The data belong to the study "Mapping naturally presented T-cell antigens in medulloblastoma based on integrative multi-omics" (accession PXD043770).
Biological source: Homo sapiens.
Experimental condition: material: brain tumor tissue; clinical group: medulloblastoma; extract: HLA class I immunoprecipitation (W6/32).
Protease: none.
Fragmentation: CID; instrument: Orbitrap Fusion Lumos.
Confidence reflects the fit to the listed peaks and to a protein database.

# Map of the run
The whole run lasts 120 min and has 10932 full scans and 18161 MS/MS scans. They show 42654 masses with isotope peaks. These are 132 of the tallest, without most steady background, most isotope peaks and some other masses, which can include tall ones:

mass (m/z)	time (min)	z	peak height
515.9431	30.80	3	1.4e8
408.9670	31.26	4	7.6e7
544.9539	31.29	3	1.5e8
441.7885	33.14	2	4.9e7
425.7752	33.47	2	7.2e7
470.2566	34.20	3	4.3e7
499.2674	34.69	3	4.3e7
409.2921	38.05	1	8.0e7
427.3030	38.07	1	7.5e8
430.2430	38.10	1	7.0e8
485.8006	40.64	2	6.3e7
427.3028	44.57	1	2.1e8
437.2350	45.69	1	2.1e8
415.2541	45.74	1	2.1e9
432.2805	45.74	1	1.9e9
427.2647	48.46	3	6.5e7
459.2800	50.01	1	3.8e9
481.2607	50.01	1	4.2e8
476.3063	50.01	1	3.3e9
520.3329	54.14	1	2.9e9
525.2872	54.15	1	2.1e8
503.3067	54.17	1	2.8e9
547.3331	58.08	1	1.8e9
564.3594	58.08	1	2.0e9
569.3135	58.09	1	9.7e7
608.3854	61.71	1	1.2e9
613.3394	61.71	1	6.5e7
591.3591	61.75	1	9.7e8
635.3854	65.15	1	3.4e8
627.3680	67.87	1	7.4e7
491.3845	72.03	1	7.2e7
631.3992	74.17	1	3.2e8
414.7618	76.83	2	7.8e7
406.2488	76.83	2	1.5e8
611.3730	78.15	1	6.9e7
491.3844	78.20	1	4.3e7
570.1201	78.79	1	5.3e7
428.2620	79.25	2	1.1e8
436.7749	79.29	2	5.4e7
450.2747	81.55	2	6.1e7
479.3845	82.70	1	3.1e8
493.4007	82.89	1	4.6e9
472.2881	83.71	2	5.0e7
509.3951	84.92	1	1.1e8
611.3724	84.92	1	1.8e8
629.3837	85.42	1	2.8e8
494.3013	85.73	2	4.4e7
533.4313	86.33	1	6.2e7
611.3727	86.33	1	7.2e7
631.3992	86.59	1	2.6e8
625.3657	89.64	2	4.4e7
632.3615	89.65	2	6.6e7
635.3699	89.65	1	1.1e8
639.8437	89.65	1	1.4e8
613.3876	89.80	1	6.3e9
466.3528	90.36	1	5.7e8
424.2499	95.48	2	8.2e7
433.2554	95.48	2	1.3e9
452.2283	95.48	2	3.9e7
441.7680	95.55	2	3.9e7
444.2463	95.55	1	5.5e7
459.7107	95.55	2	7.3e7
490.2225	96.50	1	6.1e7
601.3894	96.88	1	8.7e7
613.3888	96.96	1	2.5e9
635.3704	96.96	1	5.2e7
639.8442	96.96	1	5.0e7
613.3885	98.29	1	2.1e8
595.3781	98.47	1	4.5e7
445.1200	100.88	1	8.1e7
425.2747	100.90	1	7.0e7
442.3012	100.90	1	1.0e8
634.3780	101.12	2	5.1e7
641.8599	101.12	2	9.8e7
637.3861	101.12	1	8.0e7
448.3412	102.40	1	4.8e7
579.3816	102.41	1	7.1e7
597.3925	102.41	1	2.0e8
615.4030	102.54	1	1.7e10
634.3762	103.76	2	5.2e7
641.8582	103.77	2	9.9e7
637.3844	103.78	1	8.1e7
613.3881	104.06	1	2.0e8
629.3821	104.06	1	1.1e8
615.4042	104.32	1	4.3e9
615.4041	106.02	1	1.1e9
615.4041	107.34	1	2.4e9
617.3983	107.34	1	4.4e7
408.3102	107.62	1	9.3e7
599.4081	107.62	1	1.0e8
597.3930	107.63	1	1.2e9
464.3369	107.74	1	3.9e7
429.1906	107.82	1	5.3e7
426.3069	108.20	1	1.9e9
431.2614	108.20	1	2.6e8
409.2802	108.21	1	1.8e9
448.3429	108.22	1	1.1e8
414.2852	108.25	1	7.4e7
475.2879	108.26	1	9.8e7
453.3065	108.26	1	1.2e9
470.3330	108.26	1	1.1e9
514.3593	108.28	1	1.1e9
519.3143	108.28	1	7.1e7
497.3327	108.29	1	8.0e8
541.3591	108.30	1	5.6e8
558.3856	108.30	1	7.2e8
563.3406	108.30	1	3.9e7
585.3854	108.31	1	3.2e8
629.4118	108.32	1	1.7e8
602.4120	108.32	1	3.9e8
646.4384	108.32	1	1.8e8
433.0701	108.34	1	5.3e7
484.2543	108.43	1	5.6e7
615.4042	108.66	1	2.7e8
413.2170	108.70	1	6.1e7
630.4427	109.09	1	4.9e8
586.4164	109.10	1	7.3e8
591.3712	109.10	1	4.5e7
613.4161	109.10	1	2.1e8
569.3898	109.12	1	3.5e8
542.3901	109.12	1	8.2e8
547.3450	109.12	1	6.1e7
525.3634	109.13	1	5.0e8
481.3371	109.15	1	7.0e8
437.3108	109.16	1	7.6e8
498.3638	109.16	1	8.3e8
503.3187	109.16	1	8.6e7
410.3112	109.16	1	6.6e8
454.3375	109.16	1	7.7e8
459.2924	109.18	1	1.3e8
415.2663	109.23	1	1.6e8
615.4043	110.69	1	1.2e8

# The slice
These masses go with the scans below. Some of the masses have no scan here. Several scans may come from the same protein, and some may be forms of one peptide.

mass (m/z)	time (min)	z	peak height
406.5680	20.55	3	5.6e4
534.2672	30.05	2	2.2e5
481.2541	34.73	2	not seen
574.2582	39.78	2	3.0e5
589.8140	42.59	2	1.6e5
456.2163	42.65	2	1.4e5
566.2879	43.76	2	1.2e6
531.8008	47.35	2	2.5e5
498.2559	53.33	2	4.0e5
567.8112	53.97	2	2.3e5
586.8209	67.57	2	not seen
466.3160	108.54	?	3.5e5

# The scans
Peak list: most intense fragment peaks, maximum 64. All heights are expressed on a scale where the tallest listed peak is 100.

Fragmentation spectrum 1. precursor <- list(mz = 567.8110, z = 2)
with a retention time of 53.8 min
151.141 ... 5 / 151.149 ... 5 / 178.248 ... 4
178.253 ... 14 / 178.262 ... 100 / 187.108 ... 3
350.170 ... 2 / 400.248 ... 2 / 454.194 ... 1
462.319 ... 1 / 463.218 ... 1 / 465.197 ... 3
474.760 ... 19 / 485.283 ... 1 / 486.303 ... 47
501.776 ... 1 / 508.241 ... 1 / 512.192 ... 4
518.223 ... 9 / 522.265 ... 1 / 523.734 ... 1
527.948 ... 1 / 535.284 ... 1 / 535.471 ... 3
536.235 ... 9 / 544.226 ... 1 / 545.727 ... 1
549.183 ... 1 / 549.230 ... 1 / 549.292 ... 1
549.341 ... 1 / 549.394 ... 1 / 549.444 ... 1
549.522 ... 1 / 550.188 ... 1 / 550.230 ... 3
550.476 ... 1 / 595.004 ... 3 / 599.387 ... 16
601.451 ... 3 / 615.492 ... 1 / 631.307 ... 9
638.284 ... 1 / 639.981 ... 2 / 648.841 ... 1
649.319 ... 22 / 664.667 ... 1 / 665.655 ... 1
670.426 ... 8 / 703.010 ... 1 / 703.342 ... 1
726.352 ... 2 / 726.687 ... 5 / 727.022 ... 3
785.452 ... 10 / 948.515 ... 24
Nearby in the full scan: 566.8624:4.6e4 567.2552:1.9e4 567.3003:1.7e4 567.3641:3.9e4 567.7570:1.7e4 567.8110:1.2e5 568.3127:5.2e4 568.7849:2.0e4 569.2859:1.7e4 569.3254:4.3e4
ID: SVYDALPLTR
Match confidence: 99%
Lower-ranked matches: none
Source protein: Serine-protein kinase ATM (ATM, Q13315)
Annotation: 486.30 (y4), 948.52 (y8), 649.32 (b6), 474.76 (y8^2+), 599.39 (y5), 785.45 (y7), 518.22 (b5-H2O), 536.24 (b5), 631.31 (b6-H2O), 670.43 (y6), 465.20 (b4), 187.11 (b2), 350.17 (b3), 463.22 (YDAL internal), 508.24 (a5)

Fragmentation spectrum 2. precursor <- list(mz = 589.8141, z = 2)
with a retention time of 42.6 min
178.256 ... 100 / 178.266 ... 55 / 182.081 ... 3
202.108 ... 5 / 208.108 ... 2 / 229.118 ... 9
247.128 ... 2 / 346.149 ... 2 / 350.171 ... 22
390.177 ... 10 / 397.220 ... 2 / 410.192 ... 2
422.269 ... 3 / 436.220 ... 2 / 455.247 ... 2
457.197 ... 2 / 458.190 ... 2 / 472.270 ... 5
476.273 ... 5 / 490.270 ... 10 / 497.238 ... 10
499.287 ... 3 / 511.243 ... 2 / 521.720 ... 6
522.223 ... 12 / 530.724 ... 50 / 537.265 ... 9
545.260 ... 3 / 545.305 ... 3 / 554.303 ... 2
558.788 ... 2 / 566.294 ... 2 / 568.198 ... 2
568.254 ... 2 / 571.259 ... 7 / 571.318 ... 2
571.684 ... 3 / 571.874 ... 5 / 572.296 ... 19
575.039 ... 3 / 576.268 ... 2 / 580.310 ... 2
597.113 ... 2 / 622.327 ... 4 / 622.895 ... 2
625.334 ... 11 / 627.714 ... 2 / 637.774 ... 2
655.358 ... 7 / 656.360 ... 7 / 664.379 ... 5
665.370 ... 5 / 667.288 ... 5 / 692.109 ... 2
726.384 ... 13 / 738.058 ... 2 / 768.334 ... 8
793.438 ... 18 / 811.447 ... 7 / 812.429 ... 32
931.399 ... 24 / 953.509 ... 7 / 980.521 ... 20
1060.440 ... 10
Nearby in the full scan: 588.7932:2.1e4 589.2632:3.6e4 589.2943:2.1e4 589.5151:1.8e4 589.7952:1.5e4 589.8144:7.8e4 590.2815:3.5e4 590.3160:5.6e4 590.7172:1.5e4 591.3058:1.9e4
ID: QPVQTKFPAY
Match confidence: 99%
Lower-ranked matches: none
Source protein: Tight junction protein 1 (TJP1, Q07157)
Annotation: 812.43 (b7-NH3), 350.17 (y3), 980.52 (b9-NH3), 726.38 (y6), 625.33 (y5), 490.27 (b9-H2O^2+), 497.24 (y4), 537.27 (b5-NH3), 953.51 (y8), 811.45 (b7-H2O), 664.38 (b6-H2O), 665.37 (b6-NH3), 182.08 (y1), 208.11 (b2-H2O), 455.25 (b8-NH3^2+), 436.22 (b4-NH3)

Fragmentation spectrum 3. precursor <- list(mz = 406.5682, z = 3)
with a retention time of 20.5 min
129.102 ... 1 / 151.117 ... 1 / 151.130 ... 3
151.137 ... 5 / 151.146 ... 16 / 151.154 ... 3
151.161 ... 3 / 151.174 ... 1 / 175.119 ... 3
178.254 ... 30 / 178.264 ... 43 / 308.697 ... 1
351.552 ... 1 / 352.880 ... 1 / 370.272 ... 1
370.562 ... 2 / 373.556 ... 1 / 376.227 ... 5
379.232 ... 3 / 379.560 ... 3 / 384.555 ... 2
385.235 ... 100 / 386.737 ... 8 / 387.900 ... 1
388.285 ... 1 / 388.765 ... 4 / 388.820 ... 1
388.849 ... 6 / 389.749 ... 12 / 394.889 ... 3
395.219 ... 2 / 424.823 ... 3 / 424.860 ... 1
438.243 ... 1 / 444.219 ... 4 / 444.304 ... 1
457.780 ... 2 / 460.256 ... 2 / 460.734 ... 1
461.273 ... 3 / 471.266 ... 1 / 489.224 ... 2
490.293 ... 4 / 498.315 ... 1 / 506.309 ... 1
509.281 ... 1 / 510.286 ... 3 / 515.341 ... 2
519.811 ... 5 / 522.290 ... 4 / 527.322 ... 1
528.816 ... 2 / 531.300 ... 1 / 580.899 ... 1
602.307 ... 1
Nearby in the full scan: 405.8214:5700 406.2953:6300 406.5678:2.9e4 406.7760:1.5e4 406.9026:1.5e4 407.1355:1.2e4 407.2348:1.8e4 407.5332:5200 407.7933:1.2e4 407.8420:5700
ID: M[Oxidation]RANITAIRR
Match confidence: 90%
Lower-ranked matches: none
Source protein: T-complex protein 1 subunit gamma (CCT3, P49368)
Annotation: 385.24 (prec-CH4SO^3+), 522.29 (b9^2+), 175.12 (y1), 515.34 (y4), 457.78 (y8^2+), 489.22 (b4), 444.30 (y3), 602.31 (b5), 498.32 (y4-NH3), 308.70 (y5^2+), 527.32 (y9-NH3^2+)

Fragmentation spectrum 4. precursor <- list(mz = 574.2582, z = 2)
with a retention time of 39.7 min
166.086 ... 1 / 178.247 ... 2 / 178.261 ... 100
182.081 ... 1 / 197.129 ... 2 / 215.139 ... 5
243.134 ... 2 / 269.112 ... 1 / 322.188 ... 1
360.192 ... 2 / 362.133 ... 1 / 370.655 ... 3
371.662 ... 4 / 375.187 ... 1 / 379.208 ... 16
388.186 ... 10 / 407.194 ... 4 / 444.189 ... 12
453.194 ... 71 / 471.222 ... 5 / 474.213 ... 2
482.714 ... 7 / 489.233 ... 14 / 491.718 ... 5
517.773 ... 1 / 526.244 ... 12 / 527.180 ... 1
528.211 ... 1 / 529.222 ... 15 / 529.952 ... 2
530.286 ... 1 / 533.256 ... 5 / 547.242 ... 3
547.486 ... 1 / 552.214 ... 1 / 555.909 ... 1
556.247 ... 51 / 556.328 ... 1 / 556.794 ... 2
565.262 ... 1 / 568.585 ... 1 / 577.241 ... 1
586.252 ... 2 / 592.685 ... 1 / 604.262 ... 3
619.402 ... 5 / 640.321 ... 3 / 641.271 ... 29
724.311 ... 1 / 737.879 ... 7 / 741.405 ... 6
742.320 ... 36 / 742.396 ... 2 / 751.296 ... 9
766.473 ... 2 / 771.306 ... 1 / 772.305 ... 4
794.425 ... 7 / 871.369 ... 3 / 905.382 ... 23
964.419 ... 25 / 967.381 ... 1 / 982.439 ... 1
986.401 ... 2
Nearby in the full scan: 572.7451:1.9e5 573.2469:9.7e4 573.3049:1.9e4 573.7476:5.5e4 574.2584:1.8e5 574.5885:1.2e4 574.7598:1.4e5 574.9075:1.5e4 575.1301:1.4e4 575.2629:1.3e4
ID: EIYTDM[Oxidation]GRF
Match confidence: 99%
Lower-ranked matches: none
Source protein: Alpha-soluble NSF attachment protein (NAPA, P54920)
Annotation: 453.19 (y7^2+), 742.32 (y6), 641.27 (y5), 964.42 (b8-H2O), 905.38 (y7), 379.21 (y3), 489.23 (b4-H2O), 526.24 (y4), 444.19 (y7-H2O^2+), 388.19 (b3-H2O), 751.30 (b6-H2O), 482.71 (b8-H2O^2+), 491.72 (b8^2+), 215.14 (a2), 371.66 (y6^2+), 604.26 (b5-H2O), 243.13 (b2), 724.31 (y6-H2O), 166.09 (y1), 527.18 (YTDM[Oxidation] internal), 982.44 (b8), 322.19 (y2)

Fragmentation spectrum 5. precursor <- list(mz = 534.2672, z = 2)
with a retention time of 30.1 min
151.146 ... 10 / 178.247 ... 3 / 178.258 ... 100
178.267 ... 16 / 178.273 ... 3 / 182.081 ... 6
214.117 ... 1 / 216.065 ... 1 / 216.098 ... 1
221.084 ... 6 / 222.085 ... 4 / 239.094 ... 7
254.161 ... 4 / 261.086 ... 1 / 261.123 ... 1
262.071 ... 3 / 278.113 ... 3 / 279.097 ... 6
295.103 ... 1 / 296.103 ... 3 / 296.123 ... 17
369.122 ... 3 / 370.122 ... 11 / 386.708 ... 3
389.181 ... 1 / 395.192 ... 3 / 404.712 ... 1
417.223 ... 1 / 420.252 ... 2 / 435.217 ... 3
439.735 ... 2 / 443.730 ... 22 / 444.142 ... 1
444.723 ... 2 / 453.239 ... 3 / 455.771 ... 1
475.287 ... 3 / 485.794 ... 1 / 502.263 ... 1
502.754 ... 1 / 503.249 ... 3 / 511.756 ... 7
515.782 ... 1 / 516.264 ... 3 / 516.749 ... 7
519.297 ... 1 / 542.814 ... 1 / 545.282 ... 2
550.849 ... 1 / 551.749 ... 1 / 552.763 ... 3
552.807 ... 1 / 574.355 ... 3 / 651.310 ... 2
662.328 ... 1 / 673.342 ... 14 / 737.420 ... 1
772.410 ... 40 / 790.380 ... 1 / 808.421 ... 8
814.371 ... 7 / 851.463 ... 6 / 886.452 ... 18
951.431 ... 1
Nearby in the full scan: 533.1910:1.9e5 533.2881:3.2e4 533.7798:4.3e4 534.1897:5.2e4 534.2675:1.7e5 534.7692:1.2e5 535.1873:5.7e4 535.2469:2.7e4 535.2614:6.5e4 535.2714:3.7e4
ID: RPYQGAVNY
Match confidence: 99%
Lower-ranked matches: none
Source protein: Zinc finger protein 792 (ZNF792, Q3KQV3)
Annotation: 772.41 (b7), 443.73 (b8^2+), 886.45 (b8), 296.12 (y2), 673.34 (b6), 814.37 (y7), 279.10 (y2-NH3), 182.08 (y1), 254.16 (b2), 386.71 (b7^2+), 395.19 (y3), 278.11 (y2-H2O), 435.22 (b8-NH3^2+), 545.28 (b4), 651.31 (y6), 389.18 (PYQ internal), 417.22 (b3)

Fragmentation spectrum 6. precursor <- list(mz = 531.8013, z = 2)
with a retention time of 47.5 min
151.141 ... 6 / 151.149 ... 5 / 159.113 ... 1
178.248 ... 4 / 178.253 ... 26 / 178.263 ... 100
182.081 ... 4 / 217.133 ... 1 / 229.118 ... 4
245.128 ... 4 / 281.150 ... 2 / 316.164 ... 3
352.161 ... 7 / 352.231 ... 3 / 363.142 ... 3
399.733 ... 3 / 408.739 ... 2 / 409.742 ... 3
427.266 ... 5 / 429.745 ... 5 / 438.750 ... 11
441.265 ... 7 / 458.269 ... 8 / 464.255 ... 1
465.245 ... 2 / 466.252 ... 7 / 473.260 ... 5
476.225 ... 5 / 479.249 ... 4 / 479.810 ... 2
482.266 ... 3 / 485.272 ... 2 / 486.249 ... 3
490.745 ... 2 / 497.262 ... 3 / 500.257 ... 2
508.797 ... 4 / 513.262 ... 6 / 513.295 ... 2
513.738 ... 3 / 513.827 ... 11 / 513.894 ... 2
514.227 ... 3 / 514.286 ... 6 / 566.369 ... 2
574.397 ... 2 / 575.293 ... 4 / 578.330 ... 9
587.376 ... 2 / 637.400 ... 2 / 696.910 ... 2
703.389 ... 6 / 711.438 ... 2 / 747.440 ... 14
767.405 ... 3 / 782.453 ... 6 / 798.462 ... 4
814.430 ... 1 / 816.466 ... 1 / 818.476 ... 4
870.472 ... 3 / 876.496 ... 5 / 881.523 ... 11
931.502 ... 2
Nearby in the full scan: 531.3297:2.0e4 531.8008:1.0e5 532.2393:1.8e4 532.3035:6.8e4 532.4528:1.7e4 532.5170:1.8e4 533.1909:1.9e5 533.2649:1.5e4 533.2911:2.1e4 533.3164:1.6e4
ID: FPAPAKAVVY
Match confidence: 80%
Lower-ranked matches: none
Source protein: Nuclear pore membrane glycoprotein 210 (NUP210, Q8TEM1), if the peptide is right
Annotation: 747.44 (y7), 881.52 (b9), 458.27 (y9^2+), 441.27 (b9^2+), 782.45 (b8), 818.48 (y8), 182.08 (y1), 245.13 (b2), 409.74 (y8^2+), 316.16 (b3), 281.15 (y2), 217.13 (a2)

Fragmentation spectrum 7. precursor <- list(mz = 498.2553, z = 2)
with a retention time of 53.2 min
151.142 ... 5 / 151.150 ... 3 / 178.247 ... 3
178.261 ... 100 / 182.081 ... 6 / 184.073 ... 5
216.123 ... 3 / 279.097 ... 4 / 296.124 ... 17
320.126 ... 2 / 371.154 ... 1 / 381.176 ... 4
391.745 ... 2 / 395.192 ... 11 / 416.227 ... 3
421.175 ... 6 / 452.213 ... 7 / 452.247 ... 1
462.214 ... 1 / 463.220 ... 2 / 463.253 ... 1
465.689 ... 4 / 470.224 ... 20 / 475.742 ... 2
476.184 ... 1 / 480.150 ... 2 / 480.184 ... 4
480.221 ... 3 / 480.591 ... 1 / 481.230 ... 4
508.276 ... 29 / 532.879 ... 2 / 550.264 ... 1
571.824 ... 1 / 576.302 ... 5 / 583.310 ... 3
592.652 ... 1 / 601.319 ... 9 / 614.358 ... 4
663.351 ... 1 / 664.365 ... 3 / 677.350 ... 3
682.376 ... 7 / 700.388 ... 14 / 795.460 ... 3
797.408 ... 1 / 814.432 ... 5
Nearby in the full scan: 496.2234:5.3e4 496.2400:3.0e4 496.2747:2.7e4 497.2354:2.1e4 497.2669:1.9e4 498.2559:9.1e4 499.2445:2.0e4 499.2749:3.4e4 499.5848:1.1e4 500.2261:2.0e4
ID: ETASVLVNY
Match confidence: 99%
Lower-ranked matches: none
Source protein: Intersectin-2 (ITSN2, Q9NZM3)
Annotation: 508.28 (y4), 470.22 (b5-H2O), 296.12 (y2), 700.39 (b7), 395.19 (y3), 601.32 (b6), 682.38 (b7-H2O), 182.08 (y1), 814.43 (b8), 279.10 (y2-NH3), 677.35 (y6-NH3), 583.31 (b6-H2O), 797.41 (b8-NH3), 371.15 (b4-H2O)

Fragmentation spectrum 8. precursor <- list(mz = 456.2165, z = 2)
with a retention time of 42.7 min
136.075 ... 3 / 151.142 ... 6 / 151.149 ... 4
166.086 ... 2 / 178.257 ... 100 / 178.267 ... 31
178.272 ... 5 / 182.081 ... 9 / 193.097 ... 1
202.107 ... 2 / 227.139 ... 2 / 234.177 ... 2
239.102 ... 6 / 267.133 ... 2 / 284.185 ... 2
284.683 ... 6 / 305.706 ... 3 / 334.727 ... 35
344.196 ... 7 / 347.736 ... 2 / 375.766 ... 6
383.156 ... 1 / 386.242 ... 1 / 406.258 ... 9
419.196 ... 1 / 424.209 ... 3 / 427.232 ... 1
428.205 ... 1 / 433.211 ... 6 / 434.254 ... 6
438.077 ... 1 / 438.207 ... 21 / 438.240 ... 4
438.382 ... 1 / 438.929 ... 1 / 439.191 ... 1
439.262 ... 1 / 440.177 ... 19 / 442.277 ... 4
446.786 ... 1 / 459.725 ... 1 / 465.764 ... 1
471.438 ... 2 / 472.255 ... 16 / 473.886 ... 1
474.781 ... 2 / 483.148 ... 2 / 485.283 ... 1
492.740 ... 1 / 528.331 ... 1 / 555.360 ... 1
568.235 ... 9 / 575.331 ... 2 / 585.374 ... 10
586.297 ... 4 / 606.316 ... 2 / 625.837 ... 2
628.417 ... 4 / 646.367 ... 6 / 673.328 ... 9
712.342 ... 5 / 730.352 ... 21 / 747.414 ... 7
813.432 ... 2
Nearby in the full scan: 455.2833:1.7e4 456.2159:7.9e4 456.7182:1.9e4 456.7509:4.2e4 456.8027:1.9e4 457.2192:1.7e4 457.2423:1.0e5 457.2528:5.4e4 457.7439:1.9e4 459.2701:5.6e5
ID: FPVQGGSGY
Match confidence: 99%
Lower-ranked matches: none
Source protein: Forkhead box protein S1 (FOXS1, O43638)
Annotation: 730.35 (b8), 440.18 (y5), 472.26 (b4), 673.33 (b7), 568.24 (y6), 182.08 (y1), 344.20 (b3), 239.10 (y2), 712.34 (b8-H2O), 586.30 (b6), 136.08 (immonium Y), 383.16 (y4)

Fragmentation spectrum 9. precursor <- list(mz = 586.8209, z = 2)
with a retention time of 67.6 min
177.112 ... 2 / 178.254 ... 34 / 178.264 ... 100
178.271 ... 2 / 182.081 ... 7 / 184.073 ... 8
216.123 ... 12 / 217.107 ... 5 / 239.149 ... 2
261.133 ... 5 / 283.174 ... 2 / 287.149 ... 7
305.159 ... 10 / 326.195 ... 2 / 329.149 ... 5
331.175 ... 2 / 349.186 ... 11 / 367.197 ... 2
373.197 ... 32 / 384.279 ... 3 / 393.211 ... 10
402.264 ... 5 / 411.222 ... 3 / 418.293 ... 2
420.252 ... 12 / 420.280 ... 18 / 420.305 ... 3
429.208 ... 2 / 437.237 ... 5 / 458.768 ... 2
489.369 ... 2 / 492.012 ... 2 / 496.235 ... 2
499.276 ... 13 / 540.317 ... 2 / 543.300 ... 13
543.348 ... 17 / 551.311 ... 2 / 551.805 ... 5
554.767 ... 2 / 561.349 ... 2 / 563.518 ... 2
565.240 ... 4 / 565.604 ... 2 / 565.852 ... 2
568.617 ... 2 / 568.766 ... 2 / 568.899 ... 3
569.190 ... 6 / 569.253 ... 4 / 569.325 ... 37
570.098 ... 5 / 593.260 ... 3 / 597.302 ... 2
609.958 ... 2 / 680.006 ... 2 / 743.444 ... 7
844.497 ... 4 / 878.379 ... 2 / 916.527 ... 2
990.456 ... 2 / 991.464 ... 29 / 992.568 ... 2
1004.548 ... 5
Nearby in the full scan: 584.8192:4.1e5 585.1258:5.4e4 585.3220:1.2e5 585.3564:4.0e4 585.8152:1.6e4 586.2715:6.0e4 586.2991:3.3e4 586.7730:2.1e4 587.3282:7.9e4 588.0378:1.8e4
ID: APFSKVLTFY
Match confidence: 90%
Lower-ranked matches: none
Source protein: Heat shock 70 kDa protein 4 (HSPA4, P34932)
Annotation: 182.08 (y1), 743.44 (b7), 329.15 (y2), 1004.55 (y8), 844.50 (b8)

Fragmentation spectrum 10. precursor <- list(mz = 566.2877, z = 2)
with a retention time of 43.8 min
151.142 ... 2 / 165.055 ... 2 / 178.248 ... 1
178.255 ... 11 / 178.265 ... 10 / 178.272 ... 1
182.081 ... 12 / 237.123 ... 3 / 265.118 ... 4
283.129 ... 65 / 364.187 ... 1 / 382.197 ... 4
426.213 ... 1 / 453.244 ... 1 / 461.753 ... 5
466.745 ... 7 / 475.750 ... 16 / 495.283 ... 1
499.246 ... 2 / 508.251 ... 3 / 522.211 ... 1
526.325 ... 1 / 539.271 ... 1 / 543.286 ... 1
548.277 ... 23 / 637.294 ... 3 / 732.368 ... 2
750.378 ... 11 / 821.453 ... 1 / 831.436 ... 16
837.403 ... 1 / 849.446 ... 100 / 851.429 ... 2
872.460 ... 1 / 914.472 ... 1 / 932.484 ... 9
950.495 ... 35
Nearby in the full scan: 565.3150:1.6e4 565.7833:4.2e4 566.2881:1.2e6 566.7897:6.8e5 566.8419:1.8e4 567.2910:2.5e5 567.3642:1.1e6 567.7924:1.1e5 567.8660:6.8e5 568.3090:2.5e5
ID: EIHEQLVTY
Match confidence: 98%
Lower-ranked matches: none
Source protein: Cadherin-5 (CDH5, P33151)
Annotation: 849.45 (b7), 283.13 (y2), 950.50 (b8), 475.75 (b8^2+), 831.44 (b7-H2O), 182.08 (y1), 750.38 (b6), 932.48 (b8-H2O), 466.75 (b8-H2O^2+), 265.12 (y2-H2O), 382.20 (y3), 508.25 (IHEQ internal), 637.29 (b5), 732.37 (b6-H2O), 364.19 (y3-H2O), 495.28 (y4), 821.45 (a7)

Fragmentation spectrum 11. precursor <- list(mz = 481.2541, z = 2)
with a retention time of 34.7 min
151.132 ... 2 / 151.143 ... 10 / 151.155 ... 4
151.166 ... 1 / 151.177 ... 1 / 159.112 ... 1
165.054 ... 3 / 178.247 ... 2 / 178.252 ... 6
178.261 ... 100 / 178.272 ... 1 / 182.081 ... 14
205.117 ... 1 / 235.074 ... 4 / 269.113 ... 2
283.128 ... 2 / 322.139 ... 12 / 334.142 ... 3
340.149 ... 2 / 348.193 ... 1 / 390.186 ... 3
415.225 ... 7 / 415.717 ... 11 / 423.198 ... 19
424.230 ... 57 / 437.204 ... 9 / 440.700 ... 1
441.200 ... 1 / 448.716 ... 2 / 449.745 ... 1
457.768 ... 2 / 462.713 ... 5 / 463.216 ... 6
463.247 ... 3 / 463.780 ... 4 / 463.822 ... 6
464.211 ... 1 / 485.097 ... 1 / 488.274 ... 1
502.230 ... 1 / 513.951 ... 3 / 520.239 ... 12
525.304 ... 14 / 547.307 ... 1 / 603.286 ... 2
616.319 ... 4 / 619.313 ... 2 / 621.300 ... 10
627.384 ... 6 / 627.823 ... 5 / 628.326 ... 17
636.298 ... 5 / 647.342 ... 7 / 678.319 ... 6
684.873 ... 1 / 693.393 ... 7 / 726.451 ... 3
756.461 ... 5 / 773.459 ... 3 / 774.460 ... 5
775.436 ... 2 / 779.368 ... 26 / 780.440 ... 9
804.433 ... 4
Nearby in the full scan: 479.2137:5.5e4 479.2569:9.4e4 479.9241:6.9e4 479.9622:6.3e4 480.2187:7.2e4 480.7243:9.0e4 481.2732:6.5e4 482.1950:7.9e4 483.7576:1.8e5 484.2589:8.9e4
ID: DAKPLPASY
Match confidence: 99%
Lower-ranked matches: none
Source protein: Junctional cadherin 5-associated protein (JCAD, Q9P266)
Annotation: 525.30 (b5), 182.08 (y1), 322.14 (y3-H2O), 437.20 (y4), 647.34 (y6), 693.39 (b7), 415.23 (y8-NH3^2+), 775.44 (y7), 340.15 (y3), 269.11 (y2)
Probably mixed in: HGIDPTGTY [z=2] - 283.13 (y2), 423.20 (b4), 441.20 (y4), 621.30 (b6), 678.32 (b7), 779.37 (b8)

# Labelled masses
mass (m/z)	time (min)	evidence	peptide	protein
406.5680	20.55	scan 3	M[Oxidation]RANITAIRR	CCT3
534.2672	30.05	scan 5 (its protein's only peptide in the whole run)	RPYQGAVNY	ZNF792 (rests on one peptide)
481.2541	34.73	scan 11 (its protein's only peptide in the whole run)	DAKPLPASY	JCAD (rests on one peptide)
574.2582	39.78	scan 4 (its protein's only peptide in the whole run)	EIYTDM[Oxidation]GRF	NAPA (rests on one peptide)
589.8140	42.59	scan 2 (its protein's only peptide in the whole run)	QPVQTKFPAY	TJP1 (rests on one peptide)
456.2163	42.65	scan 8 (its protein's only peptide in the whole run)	FPVQGGSGY	FOXS1 (rests on one peptide)
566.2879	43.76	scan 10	EIHEQLVTY	CDH5
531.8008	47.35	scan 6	FPAPAKAVVY (uncertain)	NUP210, if the peptide is right
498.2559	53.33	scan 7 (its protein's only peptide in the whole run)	ETASVLVNY	ITSN2 (rests on one peptide)
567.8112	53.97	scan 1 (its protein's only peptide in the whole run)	SVYDALPLTR	ATM (rests on one peptide)
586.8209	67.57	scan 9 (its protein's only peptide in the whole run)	APFSKVLTFY	HSPA4 (rests on one peptide)
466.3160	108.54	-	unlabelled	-